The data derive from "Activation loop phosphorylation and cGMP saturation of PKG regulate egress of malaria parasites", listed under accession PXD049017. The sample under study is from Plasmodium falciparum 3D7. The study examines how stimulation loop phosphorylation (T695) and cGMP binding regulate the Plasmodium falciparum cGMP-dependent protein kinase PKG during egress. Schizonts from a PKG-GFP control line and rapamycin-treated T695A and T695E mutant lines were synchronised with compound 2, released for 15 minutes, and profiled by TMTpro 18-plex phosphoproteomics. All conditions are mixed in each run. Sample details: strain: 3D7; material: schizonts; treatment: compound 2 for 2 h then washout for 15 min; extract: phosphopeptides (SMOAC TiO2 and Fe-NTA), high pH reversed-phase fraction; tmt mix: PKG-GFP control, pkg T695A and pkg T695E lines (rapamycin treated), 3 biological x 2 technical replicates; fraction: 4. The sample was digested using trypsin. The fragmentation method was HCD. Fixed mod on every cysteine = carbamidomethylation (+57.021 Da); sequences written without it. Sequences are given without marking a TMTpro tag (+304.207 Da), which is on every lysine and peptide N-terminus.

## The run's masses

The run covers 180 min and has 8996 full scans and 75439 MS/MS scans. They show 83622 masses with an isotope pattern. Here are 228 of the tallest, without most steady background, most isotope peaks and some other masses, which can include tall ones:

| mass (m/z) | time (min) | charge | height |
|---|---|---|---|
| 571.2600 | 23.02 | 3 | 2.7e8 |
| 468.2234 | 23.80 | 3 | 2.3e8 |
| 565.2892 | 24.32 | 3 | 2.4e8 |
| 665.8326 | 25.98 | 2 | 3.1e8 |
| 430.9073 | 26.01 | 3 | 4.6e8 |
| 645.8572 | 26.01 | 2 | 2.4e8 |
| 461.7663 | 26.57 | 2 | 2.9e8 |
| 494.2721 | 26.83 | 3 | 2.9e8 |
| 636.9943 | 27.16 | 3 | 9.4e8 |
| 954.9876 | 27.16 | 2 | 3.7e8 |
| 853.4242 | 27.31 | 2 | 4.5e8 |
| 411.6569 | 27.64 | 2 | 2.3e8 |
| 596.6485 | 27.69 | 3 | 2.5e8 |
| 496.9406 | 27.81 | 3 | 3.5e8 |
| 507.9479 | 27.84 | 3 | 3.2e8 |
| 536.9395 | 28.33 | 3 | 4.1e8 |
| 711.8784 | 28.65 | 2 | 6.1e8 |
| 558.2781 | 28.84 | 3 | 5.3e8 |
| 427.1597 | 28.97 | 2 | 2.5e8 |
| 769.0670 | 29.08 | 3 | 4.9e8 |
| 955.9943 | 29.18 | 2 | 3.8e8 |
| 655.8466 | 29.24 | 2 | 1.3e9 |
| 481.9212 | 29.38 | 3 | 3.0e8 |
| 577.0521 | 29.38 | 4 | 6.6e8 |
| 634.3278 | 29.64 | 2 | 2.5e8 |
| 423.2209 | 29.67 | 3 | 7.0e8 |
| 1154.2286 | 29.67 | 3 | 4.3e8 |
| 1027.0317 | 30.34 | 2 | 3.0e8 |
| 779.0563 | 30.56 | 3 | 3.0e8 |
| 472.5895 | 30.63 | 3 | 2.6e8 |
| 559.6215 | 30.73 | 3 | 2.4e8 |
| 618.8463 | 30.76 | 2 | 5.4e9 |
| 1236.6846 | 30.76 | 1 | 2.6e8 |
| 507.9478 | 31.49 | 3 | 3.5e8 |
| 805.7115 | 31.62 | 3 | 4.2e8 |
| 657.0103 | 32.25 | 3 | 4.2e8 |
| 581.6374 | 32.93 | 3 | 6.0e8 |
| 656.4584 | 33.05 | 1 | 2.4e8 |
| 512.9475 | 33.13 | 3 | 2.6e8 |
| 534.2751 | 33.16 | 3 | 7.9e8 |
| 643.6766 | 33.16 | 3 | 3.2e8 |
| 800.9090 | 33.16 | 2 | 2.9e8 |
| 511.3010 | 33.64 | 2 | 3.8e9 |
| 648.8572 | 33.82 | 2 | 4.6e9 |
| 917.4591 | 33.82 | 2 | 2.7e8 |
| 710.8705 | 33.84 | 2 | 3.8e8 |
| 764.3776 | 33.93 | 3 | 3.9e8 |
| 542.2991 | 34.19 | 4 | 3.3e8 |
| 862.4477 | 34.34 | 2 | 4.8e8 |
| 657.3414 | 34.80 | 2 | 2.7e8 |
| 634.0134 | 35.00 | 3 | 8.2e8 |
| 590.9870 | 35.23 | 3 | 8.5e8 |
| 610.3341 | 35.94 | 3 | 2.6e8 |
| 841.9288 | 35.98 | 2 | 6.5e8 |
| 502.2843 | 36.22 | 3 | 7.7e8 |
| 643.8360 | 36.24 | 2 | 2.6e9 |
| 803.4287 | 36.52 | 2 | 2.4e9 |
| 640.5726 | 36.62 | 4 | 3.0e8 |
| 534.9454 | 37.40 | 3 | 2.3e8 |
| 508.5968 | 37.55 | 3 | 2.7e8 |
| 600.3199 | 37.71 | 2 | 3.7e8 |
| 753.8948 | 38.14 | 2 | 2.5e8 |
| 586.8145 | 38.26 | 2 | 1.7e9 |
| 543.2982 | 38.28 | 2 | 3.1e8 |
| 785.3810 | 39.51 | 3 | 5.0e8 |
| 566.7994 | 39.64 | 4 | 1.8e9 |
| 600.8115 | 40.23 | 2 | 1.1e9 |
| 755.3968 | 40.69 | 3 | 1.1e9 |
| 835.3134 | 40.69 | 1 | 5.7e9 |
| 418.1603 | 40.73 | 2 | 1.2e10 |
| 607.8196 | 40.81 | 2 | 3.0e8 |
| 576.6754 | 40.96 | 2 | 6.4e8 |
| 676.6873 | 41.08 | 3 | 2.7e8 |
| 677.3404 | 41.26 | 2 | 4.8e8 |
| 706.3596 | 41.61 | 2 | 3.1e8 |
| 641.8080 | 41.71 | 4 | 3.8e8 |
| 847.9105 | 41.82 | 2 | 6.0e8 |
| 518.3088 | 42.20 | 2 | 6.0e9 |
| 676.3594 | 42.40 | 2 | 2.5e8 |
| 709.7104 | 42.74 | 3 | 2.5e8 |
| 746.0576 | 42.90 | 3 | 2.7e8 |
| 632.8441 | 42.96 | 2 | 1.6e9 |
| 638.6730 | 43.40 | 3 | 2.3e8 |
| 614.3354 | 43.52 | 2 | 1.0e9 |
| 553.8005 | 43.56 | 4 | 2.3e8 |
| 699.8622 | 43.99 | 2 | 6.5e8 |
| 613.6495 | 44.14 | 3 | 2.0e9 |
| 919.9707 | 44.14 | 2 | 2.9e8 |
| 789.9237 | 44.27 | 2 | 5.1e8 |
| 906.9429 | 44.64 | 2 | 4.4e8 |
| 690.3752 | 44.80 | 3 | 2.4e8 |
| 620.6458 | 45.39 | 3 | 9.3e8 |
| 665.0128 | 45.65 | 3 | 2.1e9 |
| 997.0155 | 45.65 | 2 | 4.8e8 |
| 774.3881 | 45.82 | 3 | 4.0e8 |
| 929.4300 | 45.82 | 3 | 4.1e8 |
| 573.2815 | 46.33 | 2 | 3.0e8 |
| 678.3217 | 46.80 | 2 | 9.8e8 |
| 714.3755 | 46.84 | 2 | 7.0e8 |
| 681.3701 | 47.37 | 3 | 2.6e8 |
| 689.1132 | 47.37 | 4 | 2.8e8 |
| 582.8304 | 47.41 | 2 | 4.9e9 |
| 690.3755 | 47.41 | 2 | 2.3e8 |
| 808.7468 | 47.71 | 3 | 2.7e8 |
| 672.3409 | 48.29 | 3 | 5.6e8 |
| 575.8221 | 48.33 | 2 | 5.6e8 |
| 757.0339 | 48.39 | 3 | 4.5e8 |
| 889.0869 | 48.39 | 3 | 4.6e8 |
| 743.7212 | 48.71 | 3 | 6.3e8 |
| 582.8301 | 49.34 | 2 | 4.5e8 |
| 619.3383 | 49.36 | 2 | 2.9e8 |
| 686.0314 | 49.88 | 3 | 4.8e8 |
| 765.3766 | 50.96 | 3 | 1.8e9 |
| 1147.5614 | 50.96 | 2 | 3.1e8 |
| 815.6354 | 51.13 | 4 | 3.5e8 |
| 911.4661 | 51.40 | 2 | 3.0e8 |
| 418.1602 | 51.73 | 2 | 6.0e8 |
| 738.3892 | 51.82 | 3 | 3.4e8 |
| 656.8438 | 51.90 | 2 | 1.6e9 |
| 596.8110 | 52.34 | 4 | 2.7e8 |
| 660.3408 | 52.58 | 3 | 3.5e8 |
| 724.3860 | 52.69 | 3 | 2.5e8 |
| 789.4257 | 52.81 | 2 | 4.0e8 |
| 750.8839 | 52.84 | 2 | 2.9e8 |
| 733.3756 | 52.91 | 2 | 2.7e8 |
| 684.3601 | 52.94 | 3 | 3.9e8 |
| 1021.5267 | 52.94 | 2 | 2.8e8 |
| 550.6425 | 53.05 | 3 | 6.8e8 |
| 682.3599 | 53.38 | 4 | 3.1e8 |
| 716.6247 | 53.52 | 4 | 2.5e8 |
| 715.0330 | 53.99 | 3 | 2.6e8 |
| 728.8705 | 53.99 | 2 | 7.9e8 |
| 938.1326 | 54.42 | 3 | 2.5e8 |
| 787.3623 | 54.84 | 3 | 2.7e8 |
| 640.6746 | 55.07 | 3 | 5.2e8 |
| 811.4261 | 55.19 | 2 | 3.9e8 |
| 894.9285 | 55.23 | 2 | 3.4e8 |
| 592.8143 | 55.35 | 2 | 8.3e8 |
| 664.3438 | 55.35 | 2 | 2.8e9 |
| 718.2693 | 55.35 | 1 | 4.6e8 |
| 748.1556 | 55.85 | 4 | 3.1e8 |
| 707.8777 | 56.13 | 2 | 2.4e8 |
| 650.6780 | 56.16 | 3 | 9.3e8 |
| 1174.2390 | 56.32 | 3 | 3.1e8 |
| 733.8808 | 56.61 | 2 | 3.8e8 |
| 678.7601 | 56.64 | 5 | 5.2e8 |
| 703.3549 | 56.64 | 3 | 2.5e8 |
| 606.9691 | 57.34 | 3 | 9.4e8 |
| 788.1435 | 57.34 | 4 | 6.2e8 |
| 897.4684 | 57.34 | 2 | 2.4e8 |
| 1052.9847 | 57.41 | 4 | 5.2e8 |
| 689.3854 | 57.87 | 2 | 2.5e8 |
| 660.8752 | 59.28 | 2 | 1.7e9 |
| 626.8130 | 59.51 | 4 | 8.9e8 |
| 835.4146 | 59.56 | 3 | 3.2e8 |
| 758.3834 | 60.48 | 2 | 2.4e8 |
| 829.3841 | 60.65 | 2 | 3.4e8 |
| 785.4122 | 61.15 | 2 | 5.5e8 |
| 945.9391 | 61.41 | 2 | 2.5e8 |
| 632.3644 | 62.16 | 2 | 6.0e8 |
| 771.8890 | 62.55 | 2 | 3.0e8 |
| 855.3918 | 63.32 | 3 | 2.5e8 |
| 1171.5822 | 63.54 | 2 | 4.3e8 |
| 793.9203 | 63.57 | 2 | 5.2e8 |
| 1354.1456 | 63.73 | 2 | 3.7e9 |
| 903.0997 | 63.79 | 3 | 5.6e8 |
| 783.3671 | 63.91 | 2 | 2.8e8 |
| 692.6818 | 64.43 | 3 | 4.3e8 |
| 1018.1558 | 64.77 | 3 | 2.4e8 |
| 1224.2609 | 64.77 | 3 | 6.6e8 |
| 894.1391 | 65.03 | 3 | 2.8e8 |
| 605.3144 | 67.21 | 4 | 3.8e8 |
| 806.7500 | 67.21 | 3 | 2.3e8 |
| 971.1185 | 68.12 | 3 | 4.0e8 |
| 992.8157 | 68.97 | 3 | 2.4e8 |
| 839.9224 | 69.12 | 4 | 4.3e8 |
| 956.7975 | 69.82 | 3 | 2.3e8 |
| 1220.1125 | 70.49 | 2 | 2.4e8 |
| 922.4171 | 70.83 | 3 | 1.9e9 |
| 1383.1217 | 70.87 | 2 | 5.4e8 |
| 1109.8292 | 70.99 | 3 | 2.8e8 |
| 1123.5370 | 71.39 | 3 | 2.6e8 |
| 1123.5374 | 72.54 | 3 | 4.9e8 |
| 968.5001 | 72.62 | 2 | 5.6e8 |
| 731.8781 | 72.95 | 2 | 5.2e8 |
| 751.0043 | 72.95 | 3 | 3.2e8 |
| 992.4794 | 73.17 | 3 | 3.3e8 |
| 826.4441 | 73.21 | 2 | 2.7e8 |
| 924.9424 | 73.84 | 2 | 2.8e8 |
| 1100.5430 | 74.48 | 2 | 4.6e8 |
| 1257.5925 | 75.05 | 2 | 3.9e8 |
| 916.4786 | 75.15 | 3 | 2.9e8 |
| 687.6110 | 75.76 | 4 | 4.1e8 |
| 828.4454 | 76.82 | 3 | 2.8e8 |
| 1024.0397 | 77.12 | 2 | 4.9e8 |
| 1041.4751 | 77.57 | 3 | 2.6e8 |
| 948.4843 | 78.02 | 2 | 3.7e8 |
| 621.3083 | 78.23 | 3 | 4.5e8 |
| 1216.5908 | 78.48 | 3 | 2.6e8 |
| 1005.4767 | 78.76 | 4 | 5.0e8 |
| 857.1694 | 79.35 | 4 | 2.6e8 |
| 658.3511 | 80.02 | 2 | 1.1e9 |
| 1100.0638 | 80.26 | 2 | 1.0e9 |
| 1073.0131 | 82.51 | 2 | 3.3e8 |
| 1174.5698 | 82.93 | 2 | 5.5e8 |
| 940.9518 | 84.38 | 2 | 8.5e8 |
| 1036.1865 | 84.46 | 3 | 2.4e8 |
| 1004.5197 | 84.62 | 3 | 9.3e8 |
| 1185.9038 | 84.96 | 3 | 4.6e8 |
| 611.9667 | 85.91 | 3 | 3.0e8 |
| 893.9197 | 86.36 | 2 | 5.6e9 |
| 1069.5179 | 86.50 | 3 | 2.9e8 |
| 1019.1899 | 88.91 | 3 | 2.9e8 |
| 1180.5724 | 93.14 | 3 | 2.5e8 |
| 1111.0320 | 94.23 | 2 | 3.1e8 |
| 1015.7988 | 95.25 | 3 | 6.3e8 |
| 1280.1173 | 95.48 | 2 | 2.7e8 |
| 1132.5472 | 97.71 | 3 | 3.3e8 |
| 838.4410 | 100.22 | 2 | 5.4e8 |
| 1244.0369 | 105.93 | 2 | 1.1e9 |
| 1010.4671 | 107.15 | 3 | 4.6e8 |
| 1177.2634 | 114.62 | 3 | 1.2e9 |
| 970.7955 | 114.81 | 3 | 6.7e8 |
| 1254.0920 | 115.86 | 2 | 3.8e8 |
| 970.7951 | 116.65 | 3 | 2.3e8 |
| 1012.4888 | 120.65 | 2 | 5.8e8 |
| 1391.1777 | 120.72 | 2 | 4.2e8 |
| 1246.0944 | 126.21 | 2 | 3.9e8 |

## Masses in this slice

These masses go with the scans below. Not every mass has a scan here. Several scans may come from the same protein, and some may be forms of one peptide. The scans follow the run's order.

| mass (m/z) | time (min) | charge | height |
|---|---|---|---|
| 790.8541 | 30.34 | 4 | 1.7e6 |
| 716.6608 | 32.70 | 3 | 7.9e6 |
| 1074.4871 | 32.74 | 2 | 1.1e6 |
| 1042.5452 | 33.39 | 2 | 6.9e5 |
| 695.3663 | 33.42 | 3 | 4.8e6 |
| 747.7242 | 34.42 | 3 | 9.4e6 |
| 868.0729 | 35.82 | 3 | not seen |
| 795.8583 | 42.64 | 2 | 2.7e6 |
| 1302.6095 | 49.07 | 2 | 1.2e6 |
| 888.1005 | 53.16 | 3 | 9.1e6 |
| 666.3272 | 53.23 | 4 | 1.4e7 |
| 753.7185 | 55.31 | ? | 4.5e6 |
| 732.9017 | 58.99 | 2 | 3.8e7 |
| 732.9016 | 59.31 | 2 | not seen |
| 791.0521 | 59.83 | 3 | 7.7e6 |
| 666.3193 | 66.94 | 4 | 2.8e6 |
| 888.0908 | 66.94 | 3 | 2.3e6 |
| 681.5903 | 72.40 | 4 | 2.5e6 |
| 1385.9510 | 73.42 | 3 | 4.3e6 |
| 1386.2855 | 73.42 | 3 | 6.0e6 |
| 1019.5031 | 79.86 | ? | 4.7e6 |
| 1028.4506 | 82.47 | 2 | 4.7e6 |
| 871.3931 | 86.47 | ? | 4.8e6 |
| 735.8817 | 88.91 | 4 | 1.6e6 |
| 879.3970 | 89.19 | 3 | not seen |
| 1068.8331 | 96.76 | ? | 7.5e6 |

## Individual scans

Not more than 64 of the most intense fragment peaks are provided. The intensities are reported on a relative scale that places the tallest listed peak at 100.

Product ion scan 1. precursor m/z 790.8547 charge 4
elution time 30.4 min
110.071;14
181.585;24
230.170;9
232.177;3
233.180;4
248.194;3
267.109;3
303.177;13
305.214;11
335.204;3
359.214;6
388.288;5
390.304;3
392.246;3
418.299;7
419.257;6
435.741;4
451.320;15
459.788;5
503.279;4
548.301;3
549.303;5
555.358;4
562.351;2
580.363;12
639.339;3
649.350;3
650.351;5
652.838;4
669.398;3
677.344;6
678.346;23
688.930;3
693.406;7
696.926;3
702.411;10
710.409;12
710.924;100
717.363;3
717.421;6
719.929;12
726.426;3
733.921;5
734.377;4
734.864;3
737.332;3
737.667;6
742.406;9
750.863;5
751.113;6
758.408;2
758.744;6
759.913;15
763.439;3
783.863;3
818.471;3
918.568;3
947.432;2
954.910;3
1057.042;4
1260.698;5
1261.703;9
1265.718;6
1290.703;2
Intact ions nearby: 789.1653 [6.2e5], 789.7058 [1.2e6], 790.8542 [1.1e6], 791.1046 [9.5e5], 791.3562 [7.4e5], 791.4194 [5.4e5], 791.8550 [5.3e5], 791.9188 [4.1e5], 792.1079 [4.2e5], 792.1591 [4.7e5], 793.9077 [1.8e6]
Possible sequences:
- IHNSNVS(ph)EHEGGSSNM(ox)DM(ox)THEK [0.75]
- IHNS(ph)NVSEHEGGSSNM(ox)DM(ox)THEK [0.05]
Source protein: Uncharacterized protein (PF3D7_0707200, C0H4L9), if the peptide is right
Peak assignments (top candidate):
451.320	y1
580.363	y2
717.421	y3
359.214	y3^2+
818.471	y4
418.299	b1
555.358	b2
669.398	b3
335.204	b3^2+
435.741	b5^2+
562.351	y2-18
652.838	b9-98^2+
717.363	b10-98^2+
390.304	a1
110.071	immonium H
305.214	cleaved tag

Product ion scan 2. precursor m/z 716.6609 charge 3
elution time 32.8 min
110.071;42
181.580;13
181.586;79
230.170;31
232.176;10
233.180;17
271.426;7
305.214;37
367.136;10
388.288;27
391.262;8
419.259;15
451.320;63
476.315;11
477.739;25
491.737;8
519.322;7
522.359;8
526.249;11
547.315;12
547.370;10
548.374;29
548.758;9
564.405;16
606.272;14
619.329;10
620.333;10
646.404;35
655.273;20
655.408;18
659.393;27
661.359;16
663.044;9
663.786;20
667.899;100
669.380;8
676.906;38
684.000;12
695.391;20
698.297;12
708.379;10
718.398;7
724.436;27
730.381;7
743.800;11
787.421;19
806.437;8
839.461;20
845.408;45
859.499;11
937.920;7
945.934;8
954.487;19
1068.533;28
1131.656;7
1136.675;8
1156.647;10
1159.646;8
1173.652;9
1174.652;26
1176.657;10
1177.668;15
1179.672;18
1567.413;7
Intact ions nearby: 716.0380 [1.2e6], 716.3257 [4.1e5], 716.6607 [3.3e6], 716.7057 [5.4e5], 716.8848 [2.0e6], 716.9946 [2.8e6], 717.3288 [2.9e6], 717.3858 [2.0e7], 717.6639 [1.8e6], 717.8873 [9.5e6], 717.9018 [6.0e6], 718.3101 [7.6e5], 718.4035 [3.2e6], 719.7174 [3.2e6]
Possible sequences:
- NQNS(ph)DHNDDCIK [0.99]
Source protein: Uncharacterized protein (PF3D7_0707200, C0H4L9)
Peak assignments:
451.320	y1
564.405	y2
724.436	y3
839.461	y4
954.487	y5
1068.533	y6
419.259	b1
547.315	b2
661.359	b3
730.381	b4-98
845.408	b5-98
491.737	b6-98^2+
548.758	b7-98^2+
606.272	b8-98^2+
663.786	b9-98^2+
743.800	b10-98^2+
391.262	a1
519.322	a2
684.000	parent-98^3+
367.136	int. DHN
110.071	immonium H
305.214	cleaved tag

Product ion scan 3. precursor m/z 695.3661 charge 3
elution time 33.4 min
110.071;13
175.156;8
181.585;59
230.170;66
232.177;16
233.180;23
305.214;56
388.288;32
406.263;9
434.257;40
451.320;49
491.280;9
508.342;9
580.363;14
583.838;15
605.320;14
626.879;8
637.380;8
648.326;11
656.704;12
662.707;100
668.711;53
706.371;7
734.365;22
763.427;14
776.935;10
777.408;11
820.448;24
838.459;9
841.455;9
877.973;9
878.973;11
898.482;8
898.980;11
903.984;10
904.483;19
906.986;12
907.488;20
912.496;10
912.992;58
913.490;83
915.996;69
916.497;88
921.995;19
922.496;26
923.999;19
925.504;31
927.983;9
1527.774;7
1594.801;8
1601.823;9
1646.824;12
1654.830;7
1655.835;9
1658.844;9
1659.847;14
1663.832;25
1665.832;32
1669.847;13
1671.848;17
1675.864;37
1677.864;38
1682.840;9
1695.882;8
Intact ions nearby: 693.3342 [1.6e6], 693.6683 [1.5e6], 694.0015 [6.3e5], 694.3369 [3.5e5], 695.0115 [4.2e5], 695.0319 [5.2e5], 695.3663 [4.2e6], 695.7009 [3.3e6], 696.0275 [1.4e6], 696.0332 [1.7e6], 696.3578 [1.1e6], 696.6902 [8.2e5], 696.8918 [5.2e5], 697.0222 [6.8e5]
Possible sequences:
- EGNEKGS(ph)NEK [0.99]
Source protein: AP2 domain transcription factor AP2-O2, putative (PF3D7_0516800, Q8I3U0)
Peak assignments:
451.320	y1
580.363	y2
434.257	b1
491.280	b2
605.320	b3
734.365	b4
583.838	b5^2+
763.427	y4-98
820.448	y5-98
626.879	y6-98^2+
776.935	y9-98^2+
406.263	a1
706.371	a4
662.707	parent-98^3+
305.214	cleaved tag

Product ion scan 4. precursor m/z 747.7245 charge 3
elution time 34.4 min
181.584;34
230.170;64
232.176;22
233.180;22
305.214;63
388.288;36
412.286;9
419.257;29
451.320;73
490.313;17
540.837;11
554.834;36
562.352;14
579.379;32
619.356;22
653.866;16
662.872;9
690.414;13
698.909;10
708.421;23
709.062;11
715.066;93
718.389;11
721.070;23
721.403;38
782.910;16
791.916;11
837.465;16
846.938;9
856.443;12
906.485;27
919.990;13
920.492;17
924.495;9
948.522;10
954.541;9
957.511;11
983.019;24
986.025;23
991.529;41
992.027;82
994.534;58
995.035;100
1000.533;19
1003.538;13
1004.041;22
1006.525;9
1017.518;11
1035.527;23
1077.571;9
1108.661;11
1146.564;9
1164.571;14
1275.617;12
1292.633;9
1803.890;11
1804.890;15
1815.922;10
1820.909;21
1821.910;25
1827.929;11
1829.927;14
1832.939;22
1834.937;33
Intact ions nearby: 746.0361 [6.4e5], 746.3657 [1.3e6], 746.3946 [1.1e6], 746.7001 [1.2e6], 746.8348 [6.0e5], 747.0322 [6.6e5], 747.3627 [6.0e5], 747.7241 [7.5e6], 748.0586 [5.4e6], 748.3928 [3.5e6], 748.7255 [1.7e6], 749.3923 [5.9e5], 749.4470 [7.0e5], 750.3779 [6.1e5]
Possible sequences:
- NKQEES(ph)EEQK [0.99]
Source protein: AP2 domain transcription factor AP2-O2, putative (PF3D7_0516800, Q8I3U0)
Peak assignments:
451.320	y1
579.379	y2
708.421	y3
837.465	y4
419.257	b1
490.313	b3^2+
1108.661	b4
554.834	b4^2+
619.356	b5^2+
562.352	y2-17
690.414	y3-18
906.485	y5-98
1035.527	y6-98
1164.571	y7-98
1292.633	y8-98
1804.890	y9-18
653.866	b6-98^2+
718.389	b7-98^2+
782.910	b8-98^2+
846.938	b9-98^2+
715.066	parent-98^3+
305.214	cleaved tag

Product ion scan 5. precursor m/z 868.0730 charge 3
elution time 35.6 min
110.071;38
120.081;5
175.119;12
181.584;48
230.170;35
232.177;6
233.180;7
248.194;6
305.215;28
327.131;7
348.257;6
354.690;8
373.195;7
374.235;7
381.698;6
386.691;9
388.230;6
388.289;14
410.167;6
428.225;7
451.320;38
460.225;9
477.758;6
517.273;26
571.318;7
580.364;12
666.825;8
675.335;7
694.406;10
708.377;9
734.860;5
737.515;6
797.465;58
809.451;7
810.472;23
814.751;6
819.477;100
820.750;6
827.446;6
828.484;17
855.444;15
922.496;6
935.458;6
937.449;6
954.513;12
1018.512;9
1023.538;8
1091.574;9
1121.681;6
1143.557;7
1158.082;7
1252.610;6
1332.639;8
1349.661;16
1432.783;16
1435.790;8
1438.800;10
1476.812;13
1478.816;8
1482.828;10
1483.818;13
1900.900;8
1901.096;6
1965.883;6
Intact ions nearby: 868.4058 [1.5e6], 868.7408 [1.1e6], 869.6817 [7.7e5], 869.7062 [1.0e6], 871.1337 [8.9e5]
Possible sequences:
- S(ph)M(ox)NHFVHPNDTNNNEK [0.99]
Source protein: Uncharacterized protein (PF3D7_1339700, A0A5K1K969)
Peak assignments:
451.320	y1
580.364	y2
694.406	y3
922.496	y5
1023.538	y6
1252.610	y8
1349.661	y9
675.335	y9^2+
935.458	y13^2+
1332.639	y9-17
666.825	y9-17^2+
734.860	y10-18^2+
386.691	b4-98^2+
460.225	b5-98^2+
1018.512	b6-98
327.131	int. PND
110.071	immonium H
120.081	immonium F
305.215	cleaved tag

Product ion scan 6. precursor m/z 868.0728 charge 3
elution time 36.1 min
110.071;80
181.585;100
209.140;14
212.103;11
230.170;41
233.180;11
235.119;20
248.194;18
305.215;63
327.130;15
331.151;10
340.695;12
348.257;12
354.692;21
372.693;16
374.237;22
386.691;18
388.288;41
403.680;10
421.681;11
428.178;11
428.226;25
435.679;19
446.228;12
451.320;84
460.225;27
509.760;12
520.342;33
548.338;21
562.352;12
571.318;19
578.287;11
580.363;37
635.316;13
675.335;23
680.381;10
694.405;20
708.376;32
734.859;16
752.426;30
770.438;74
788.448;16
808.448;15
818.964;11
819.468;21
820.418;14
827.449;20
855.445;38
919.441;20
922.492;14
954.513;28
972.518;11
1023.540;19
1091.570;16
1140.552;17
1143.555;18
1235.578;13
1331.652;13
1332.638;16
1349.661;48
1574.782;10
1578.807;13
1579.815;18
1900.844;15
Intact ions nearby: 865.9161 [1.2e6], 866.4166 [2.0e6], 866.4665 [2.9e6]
The same precursor as scan 5 and at about the same time. Recurring here: scan 5's y1, y2, y3, y5, y6, y9 and y9^2+.
Possible sequences:
- S(ph)M(ox)NHFVHPNDTNNNEK [0.99]
Source protein: Uncharacterized protein (PF3D7_1339700, A0A5K1K969)
Peak assignments:
451.320	y1
580.363	y2
694.405	y3
808.448	y4
922.492	y5
1023.540	y6
1349.661	y9
675.335	y9^2+
435.679	b4^2+
562.352	y2-18
1235.578	y8-17
1331.652	y9-18
1332.638	y9-17
734.859	y10-18^2+
635.316	b3-98
386.691	b4-98^2+
919.441	b5-98
460.225	b5-98^2+
509.760	b6-98^2+
578.287	b7-98^2+
327.130	int. PND
428.178	int. PNDT
110.071	immonium H
305.215	cleaved tag

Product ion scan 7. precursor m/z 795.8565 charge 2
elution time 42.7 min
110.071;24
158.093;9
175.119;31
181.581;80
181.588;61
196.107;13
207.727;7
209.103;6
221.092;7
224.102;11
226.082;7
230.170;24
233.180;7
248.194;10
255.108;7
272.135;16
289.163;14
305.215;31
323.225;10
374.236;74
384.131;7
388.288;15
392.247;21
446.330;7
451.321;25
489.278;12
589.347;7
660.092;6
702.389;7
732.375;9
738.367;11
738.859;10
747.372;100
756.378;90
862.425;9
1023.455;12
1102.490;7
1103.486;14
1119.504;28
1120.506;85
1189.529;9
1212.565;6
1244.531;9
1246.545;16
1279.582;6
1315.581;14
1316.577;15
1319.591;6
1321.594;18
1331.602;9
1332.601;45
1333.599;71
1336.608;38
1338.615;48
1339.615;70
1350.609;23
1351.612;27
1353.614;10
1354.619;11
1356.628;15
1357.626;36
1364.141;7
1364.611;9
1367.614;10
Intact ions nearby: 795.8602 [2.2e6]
Possible sequences:
- S(ph)PCCNVSINR [0.90]
Source protein: AP2 domain transcription factor AP2-O2, putative (PF3D7_0516800, Q8I3U0)
Peak assignments:
175.119	y1
289.163	y2
489.278	y4
702.389	y6
862.425	y7
1119.504	y9
158.093	y1-17
272.135	y2-17
305.215	cleaved tag

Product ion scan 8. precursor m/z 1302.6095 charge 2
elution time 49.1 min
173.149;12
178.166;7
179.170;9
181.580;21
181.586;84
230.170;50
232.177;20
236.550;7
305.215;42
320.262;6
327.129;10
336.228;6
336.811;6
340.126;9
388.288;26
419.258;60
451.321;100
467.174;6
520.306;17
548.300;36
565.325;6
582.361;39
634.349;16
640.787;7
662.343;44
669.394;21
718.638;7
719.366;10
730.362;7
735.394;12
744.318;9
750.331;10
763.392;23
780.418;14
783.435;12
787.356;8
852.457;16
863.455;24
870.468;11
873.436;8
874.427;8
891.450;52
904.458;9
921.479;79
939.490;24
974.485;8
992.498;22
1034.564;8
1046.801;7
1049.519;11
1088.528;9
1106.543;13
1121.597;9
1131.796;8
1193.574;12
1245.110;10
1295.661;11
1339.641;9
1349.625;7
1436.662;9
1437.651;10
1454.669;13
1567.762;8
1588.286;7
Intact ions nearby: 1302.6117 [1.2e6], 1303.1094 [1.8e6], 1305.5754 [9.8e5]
Possible sequences:
- NENTQTGGSSSSIS(ph)SNSMK [0.60]
- NENTQTGGSSSSISS(ph)NSMK [0.35]
Source protein: AP2 domain transcription factor AP2-O2, putative (PF3D7_0516800, Q8I3U0)
Peak assignments (top candidate):
451.321	y1
582.361	y2
669.394	y3
783.435	y4
870.468	y5
419.258	b1
548.300	b2
662.343	b3
763.392	b4
891.450	b5
992.498	b6
1049.519	b7
1106.543	b8
1193.574	b9
1454.669	b12
1567.762	b13
852.457	y5-18
939.490	y6-98
873.436	b5-18
874.427	b5-17
974.485	b6-18
1088.528	b8-18
1349.625	b11-18
1436.662	b12-18
1437.651	b12-17
520.306	a2
634.349	a3
735.394	a4
863.455	a5
305.215	cleaved tag

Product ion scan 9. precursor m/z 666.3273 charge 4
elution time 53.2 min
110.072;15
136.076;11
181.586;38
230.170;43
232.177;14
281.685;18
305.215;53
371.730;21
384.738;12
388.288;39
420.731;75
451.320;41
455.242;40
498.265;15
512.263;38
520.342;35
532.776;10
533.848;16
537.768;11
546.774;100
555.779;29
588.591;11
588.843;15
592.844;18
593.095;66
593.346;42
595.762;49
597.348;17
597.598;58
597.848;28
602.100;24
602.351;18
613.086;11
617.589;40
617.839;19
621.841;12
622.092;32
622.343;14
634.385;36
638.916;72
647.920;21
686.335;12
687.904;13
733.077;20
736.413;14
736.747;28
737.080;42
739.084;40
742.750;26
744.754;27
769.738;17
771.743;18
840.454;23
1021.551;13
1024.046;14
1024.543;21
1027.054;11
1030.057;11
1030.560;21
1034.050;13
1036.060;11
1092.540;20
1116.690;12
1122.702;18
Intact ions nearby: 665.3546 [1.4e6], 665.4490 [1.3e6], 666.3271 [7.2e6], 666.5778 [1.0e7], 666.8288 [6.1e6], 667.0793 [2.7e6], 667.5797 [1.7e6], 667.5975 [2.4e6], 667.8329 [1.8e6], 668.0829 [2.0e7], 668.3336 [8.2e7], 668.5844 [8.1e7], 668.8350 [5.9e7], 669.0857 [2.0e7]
Possible sequences:
- TRYDS(ph)NS(ph)PIKNS(ph)K [0.99]
Source protein: Uncharacterized protein (PF3D7_1339700, A0A5K1K969)
Peak assignments:
451.320	y1
687.904	y6^2+
281.685	b2^2+
840.454	b4
420.731	b4^2+
520.342	y2-98
634.385	y3-98
533.848	y4-98^2+
638.916	y6-98^2+
455.242	b5-98^2+
512.263	b6-98^2+
595.762	b7-98^2+
136.076	immonium Y
305.215	cleaved tag

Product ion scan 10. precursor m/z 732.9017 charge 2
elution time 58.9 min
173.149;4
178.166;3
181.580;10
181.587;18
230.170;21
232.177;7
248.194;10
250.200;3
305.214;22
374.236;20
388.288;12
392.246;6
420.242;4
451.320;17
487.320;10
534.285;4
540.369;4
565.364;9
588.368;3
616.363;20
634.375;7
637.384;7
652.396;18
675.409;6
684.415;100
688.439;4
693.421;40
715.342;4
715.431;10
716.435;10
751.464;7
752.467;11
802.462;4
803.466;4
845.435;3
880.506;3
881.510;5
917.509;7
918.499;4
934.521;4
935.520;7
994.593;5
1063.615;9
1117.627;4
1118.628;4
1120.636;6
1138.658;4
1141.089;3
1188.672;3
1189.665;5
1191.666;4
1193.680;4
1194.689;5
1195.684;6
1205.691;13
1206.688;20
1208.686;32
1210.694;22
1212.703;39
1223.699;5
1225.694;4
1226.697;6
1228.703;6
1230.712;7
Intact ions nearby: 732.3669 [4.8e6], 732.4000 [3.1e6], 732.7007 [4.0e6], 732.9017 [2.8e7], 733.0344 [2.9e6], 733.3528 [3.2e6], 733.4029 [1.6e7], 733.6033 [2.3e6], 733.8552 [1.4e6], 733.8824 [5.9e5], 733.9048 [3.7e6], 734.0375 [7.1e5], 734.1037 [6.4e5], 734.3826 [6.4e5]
Possible sequences:
- S(ph)LEVSNK [0.99]
Source protein: Uncharacterized protein (PF3D7_0707200, C0H4L9)
Peak assignments:
451.320	y1
565.364	y2
652.396	y3
751.464	y4
880.506	y5
487.320	b2-98
616.363	b3-98
715.431	b4-98
802.462	b5-98
305.214	cleaved tag

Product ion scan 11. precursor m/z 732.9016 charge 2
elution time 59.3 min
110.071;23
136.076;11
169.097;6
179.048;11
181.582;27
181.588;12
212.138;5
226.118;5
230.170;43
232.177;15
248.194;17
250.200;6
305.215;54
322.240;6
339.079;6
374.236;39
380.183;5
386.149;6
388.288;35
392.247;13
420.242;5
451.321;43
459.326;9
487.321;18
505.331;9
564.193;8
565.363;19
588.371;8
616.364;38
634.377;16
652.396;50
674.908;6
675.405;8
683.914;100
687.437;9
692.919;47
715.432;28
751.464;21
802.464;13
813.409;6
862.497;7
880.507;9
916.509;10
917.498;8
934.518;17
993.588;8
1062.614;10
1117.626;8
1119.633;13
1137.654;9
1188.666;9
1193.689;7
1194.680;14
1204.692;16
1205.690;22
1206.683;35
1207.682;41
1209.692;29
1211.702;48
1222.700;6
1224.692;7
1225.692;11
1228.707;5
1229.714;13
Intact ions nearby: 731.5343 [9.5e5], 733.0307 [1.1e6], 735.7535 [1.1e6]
Same precursor as scan 10 and at about the same time. Shared peaks include that scan's y1, y2, y3, y4 and y5.
Possible sequences:
- S(ph)LEVSNK [0.99]
Source protein: Uncharacterized protein (PF3D7_0707200, C0H4L9)
Peak assignments:
451.321	y1
565.363	y2
652.396	y3
751.464	y4
880.507	y5
993.588	y6
813.409	b4
862.497	y5-18
487.321	b2-98
616.364	b3-98
715.432	b4-98
802.464	b5-98
916.509	b6-98
683.914	parent-98^2+
305.215	cleaved tag

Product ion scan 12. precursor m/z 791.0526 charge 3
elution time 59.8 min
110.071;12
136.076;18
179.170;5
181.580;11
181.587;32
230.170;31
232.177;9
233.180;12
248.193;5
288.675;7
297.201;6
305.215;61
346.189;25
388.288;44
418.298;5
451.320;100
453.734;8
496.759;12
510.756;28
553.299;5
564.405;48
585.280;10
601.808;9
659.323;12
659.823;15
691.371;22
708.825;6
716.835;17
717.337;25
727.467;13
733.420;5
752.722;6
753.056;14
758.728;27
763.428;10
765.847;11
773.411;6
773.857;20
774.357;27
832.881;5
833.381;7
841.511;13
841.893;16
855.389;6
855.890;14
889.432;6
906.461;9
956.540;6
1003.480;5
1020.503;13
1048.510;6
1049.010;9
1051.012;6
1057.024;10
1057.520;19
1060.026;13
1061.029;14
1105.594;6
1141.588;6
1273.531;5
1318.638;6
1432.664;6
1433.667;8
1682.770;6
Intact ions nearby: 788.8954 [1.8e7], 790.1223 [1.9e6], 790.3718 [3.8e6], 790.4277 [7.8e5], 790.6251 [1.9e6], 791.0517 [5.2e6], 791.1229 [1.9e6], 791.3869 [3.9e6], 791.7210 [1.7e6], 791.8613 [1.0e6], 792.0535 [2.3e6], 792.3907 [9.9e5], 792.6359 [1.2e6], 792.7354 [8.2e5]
Possible sequences:
- RDDTNNIS(ph)DDNYIK [0.99]
Source protein: Uncharacterized protein (PF3D7_1339700, A0A5K1K969)
Peak assignments:
451.320	y1
564.405	y2
727.467	y3
841.511	y4
956.540	y5
288.675	b2^2+
691.371	b3
346.189	b3^2+
906.461	b5
453.734	b5^2+
1020.503	b6
510.756	b6^2+
889.432	b5-17
1003.480	b6-17
601.808	b8-98^2+
659.323	b9-98^2+
1432.664	b10-98
716.835	b10-98^2+
773.857	b11-98^2+
855.389	b12-98^2+
136.076	immonium Y
305.215	cleaved tag
659.823	b9-98^2+ isotope
717.337	b10-98^2+ isotope
774.357	b11-98^2+ isotope
1433.667	b10-98 isotope

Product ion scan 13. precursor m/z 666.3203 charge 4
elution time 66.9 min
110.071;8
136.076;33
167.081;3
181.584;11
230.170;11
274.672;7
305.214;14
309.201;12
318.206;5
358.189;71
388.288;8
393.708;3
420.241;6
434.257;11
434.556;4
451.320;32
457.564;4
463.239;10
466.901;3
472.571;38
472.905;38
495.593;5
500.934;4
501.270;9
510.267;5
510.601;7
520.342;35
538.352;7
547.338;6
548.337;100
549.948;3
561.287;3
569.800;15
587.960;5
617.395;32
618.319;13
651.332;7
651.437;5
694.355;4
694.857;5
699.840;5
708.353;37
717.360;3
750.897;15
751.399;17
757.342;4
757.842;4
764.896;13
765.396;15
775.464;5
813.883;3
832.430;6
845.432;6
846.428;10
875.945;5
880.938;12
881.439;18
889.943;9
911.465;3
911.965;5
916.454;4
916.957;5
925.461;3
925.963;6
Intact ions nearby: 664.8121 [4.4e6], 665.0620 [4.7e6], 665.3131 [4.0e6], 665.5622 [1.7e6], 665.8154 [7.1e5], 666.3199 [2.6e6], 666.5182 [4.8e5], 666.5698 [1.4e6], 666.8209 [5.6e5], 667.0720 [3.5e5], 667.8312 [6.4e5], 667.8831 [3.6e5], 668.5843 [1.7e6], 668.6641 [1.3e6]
Possible sequences:
- EIS(ph)NDRHYNLYSAPS(ph)K [0.99]
Source protein: Uncharacterized protein (PF3D7_0707200, C0H4L9)
Peak assignments:
451.320	y1
618.319	y2
358.189	y3^2+
393.708	y4^2+
434.257	b1
547.338	b2
757.342	b9^2+
813.883	b10^2+
520.342	y2-98
617.395	y3-98
309.201	y3-98^2+
775.464	y5-98
845.432	b5-98
501.270	b6-98^2+
569.800	b7-98^2+
651.332	b8-98^2+
708.353	b9-98^2+
764.896	b10-98^2+
846.428	b11-98^2+
889.943	b12-98^2+
925.461	b13-98^2+
110.071	immonium H
136.076	immonium Y
305.214	cleaved tag
757.842	b9^2+ isotope
765.396	b10-98^2+ isotope
925.963	b13-98^2+ isotope

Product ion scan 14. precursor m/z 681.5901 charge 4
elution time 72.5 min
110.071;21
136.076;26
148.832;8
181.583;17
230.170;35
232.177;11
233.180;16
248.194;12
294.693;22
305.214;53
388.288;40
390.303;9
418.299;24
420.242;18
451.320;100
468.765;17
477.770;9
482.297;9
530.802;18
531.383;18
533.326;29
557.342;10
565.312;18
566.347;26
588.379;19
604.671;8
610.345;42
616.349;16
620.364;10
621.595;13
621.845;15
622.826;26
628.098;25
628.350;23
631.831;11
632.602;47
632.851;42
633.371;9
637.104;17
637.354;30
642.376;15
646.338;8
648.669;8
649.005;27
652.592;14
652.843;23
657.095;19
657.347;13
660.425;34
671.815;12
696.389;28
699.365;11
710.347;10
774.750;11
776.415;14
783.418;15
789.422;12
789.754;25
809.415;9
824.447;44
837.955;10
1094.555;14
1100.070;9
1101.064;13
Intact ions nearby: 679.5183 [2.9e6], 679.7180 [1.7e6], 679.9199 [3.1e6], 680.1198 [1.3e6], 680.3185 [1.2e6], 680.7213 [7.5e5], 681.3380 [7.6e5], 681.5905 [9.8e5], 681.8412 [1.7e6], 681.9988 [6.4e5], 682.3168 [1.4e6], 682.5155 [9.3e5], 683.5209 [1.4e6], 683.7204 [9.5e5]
Possible sequences:
- LLEERDS(ph)DTS(ph)KDDK [0.80]
- LLEERDS(ph)DT(ph)SKDDK [0.20]
Source protein: Uncharacterized protein (PF3D7_0707200, C0H4L9)
Peak assignments (top candidate):
451.320	y1
566.347	y2
557.342	y4^2+
418.299	b1
531.383	b2
660.425	b3
530.802	b6^2+
671.815	b8^2+
631.831	y5-18^2+
642.376	y6-98^2+
565.312	b7-98^2+
622.826	b8-98^2+
390.303	a1
657.095	parent-98^4+
305.214	cleaved tag
657.347	parent-98^4+ isotope

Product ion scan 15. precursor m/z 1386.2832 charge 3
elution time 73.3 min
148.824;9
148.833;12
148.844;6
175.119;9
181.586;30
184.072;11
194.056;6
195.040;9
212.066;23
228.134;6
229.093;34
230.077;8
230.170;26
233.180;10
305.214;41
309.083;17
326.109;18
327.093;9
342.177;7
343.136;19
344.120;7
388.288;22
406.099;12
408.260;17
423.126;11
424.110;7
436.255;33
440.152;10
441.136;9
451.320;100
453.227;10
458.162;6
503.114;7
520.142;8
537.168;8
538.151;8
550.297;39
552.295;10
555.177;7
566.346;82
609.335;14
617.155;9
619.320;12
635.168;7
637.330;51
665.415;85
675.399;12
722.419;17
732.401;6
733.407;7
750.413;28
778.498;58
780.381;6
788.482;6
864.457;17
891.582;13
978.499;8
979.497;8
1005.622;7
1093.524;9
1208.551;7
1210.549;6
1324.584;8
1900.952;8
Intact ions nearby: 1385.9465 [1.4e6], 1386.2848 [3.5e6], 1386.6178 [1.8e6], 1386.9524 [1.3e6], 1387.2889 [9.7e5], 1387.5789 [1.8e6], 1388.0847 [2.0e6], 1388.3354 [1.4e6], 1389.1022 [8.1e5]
Possible sequences:
- MNSINNDDDNNNNDDNNNNDNNNNNNIIVDK as its M+1 isotope [0.30]
- MNSINNDDDNN(deam)NNDDNNNNDNNNNNNIIVDK [0.05]
Source protein: Threonylcarbamoyl-AMP synthase (PF3D7_1203500, Q8I610), if the peptide is right
Peak assignments (top candidate):
451.320	y1
566.346	y2
665.415	y3
778.498	y4
891.582	y5
1005.622	y6
436.255	b1
550.297	b2
637.330	b3
750.413	b4
864.457	b5
978.499	b6
1093.524	b7
1208.551	b8
1900.952	y14-18
619.320	b3-18
732.401	b4-18
408.260	a1
609.335	a3
722.419	a4
228.134	int. IN
229.093	int. NN
230.077	int. ND
342.177	int. INN
343.136	int. NNN
344.120	int. NND
458.162	int. DNNN
305.214	cleaved tag
733.407	b4-18 isotope
979.497	b6 isotope

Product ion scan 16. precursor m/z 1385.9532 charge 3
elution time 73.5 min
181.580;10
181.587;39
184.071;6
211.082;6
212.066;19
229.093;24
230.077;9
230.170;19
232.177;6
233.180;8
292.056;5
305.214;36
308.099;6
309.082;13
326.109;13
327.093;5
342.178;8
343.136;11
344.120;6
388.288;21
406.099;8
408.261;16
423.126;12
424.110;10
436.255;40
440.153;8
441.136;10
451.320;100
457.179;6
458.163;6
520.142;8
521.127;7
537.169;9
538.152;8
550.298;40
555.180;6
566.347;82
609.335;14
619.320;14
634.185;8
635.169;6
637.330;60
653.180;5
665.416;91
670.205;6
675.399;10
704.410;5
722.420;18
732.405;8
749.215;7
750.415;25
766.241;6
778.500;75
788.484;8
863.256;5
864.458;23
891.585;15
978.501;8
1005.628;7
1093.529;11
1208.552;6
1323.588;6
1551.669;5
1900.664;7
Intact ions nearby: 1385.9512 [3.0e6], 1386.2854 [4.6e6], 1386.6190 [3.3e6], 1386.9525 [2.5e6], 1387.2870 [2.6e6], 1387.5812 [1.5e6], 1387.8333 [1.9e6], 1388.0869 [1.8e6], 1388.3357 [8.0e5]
Possible sequences:
- MNSINNDDDNNNNDDNNNNDNNNNNNIIVDK [0.99]
Source protein: Threonylcarbamoyl-AMP synthase (PF3D7_1203500, Q8I610)
Peak assignments:
451.320	y1
566.347	y2
665.416	y3
778.500	y4
891.585	y5
1005.628	y6
436.255	b1
550.298	b2
637.330	b3
750.415	b4
864.458	b5
978.501	b6
1093.529	b7
1208.552	b8
1323.588	b9
1551.669	b11
619.320	b3-18
732.405	b4-18
408.261	a1
609.335	a3
722.420	a4
229.093	int. NN
230.077	int. ND
342.178	int. INN
343.136	int. NNN
344.120	int. NND
457.179	int. NNNN
458.163	int. DNNN
305.214	cleaved tag

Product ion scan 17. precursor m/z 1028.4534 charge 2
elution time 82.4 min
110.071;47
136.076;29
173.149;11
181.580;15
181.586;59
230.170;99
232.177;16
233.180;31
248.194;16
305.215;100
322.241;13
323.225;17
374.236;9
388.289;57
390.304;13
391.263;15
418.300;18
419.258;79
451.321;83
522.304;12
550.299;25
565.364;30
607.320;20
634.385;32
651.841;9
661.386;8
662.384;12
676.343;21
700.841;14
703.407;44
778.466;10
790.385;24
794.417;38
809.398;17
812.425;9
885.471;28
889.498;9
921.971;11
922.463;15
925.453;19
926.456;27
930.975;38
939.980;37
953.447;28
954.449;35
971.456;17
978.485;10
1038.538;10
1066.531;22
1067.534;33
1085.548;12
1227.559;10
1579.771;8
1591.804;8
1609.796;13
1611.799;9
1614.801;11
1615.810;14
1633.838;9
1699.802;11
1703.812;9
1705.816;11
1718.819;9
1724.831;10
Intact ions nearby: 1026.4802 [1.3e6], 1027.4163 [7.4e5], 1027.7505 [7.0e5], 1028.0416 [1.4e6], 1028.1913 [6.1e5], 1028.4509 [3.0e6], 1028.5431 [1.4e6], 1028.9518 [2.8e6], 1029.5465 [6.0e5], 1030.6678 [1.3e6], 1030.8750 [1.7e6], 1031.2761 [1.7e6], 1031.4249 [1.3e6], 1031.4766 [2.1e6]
Possible sequences:
- NMGS(ph)NYICS(ph)NK [0.99]
Source protein: Uncharacterized protein (PF3D7_1339700, A0A5K1K969)
Peak assignments:
451.321	y1
565.364	y2
419.258	b1
550.299	b2
607.320	b3
634.385	y3-98
794.417	y4-98
676.343	b4-98
790.385	b5-98
953.447	b6-98
1066.531	b7-98
391.263	a1
522.304	a2
136.076	immonium Y
305.215	cleaved tag

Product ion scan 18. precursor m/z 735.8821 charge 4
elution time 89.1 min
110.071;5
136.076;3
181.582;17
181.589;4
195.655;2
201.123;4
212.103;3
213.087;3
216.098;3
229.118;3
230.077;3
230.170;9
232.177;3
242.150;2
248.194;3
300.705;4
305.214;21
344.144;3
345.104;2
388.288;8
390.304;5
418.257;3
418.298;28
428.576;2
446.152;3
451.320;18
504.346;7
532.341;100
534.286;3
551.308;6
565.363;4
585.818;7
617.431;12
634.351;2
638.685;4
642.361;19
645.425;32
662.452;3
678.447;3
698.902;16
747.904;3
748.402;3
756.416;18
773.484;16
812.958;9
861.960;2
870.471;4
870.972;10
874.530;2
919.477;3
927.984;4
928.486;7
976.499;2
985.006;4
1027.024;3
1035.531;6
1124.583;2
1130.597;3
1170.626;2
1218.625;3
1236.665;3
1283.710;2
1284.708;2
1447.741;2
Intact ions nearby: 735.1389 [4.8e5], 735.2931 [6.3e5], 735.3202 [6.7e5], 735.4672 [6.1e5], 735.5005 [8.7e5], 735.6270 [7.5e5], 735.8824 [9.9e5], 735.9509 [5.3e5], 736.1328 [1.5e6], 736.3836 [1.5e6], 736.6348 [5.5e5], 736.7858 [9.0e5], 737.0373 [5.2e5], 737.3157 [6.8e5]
Possible sequences:
- LNIQTNDDLDILS(ph)HENRNK [0.99]
Source protein: Uncharacterized protein (PF3D7_1339700, A0A5K1K969)
Peak assignments:
451.320	y1
565.363	y2
418.257	y4^2+
551.308	y6^2+
418.298	b1
532.341	b2
645.425	b3
773.484	b4
874.530	b5
1218.625	b8
1170.626	y7-98
585.818	y7-98^2+
1283.710	y8-98
642.361	y8-98^2+
698.902	y9-98^2+
756.416	y10-98^2+
812.958	y11-98^2+
870.471	y12-98^2+
927.984	y13-98^2+
985.006	y14-98^2+
1035.531	y15-98^2+
390.304	a1
504.346	a2
617.431	a3
201.123	int. DL-28
216.098	int. TN
229.118	int. DL
230.077	int. ND
242.150	int. IQ
344.144	int. DDL
345.104	int. NDD
446.152	int. TNDD
110.071	immonium H
305.214	cleaved tag
928.486	y13-98^2+ isotope
1284.708	y8-98 isotope

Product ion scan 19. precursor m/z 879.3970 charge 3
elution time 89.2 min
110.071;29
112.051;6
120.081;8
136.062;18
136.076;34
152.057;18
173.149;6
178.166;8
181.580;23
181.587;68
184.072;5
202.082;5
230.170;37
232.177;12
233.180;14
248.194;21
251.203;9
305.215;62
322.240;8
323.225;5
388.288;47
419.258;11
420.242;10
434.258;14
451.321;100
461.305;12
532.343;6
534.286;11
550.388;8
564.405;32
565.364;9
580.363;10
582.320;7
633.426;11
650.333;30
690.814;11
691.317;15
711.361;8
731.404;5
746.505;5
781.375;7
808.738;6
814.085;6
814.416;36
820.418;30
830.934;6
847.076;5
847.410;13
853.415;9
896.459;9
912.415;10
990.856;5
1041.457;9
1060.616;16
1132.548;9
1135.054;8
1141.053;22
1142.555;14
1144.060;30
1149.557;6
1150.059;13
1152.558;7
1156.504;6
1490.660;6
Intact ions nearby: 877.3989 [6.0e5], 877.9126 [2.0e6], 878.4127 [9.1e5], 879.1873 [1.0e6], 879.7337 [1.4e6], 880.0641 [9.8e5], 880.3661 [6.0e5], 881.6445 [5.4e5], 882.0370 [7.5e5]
Possible sequences:
- ETDMMENRS(ph)PGCLS(ph)LK [0.98]
Source protein: AP2 domain transcription factor AP2-O2, putative (PF3D7_0516800, Q8I3U0)
Peak assignments:
451.321	y1
564.405	y2
731.404	y3
434.258	b1
650.333	b3
781.375	b4
912.415	b5
1041.457	b6
633.426	y3-98
746.505	y4-98
1060.616	y7-98
690.814	b9-98^2+
305.215	cleaved tag
691.317	b9-98^2+ isotope

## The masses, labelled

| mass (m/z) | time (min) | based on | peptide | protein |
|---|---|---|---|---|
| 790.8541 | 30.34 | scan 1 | IHNSNVS(ph)EHEGGSSNM(ox)DM(ox)THEK (uncertain) | Uncharacterized protein (C0H4L9), if the peptide is right |
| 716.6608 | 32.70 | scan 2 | NQNS(ph)DHNDDCIK | Uncharacterized protein (C0H4L9) |
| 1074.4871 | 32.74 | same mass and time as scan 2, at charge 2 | NQNS(ph)DHNDDCIK | Uncharacterized protein (C0H4L9) |
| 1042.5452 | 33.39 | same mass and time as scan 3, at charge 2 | EGNEKGS(ph)NEK | AP2 domain transcription factor AP2-O2, putative (Q8I3U0) |
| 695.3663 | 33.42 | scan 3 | EGNEKGS(ph)NEK | AP2 domain transcription factor AP2-O2, putative (Q8I3U0) |
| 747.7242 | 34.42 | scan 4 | NKQEES(ph)EEQK | AP2 domain transcription factor AP2-O2, putative (Q8I3U0) |
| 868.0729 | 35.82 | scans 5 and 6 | S(ph)M(ox)NHFVHPNDTNNNEK | Uncharacterized protein (A0A5K1K969) |
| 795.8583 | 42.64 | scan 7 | S(ph)PCCNVSINR | AP2 domain transcription factor AP2-O2, putative (Q8I3U0) |
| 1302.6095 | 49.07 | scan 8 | NENTQTGGSSSSIS(ph)SNSMK (site uncertain) | AP2 domain transcription factor AP2-O2, putative (Q8I3U0) |
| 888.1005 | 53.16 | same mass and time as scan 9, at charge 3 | TRYDS(ph)NS(ph)PIKNS(ph)K | Uncharacterized protein (A0A5K1K969) |
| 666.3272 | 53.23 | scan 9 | TRYDS(ph)NS(ph)PIKNS(ph)K | Uncharacterized protein (A0A5K1K969) |
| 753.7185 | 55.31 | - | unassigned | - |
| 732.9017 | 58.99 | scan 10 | S(ph)LEVSNK | Uncharacterized protein (C0H4L9) |
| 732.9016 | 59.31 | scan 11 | S(ph)LEVSNK | Uncharacterized protein (C0H4L9) |
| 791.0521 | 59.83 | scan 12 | RDDTNNIS(ph)DDNYIK | Uncharacterized protein (A0A5K1K969) |
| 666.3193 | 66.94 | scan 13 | EIS(ph)NDRHYNLYSAPS(ph)K | Uncharacterized protein (C0H4L9) |
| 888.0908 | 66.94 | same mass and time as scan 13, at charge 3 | EIS(ph)NDRHYNLYSAPS(ph)K | Uncharacterized protein (C0H4L9) |
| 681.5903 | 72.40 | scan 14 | LLEERDS(ph)DTS(ph)KDDK (site uncertain) | Uncharacterized protein (C0H4L9) |
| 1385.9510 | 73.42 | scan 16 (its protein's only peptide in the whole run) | MNSINNDDDNNNNDDNNNNDNNNNNNIIVDK | Threonylcarbamoyl-AMP synthase (Q8I610) (rests on one peptide) |
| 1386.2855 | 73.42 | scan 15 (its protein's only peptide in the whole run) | MNSINNDDDNNNNDDNNNNDNNNNNNIIVDK as its M+1 isotope (only a guess) | Threonylcarbamoyl-AMP synthase (Q8I610), if the peptide is right (rests on one peptide) |
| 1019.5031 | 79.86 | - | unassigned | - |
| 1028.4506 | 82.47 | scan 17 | NMGS(ph)NYICS(ph)NK | Uncharacterized protein (A0A5K1K969) |
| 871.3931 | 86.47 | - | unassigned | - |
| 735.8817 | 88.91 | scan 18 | LNIQTNDDLDILS(ph)HENRNK | Uncharacterized protein (A0A5K1K969) |
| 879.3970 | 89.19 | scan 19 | ETDMMENRS(ph)PGCLS(ph)LK | AP2 domain transcription factor AP2-O2, putative (Q8I3U0) |
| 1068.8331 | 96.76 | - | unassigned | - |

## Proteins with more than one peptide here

- Scans 2, 10, 11, 13 and 14: 4 peptides of Uncharacterized protein (PF3D7_0707200, C0H4L9). These scans cover residues 44-57, 468-479, 736-742 and 1681-1696 of its 2129 residues. Scan 1 may belong here too.
- Scans 3, 4, 7, 8 and 19: 5 peptides of AP2 domain transcription factor AP2-O2, putative (PF3D7_0516800, Q8I3U0). These scans cover residues 688-697, 786-795, 1025-1043, 1506-1521 and 2180-2189 of its 2378 residues.
- Scans 5, 6, 9, 12, 17 and 18: 5 peptides of Uncharacterized protein (PF3D7_1339700, A0A5K1K969). These scans cover residues 703-716, 984-996, 1311-1329, 1412-1427 and 1564-1574 of its 1936 residues.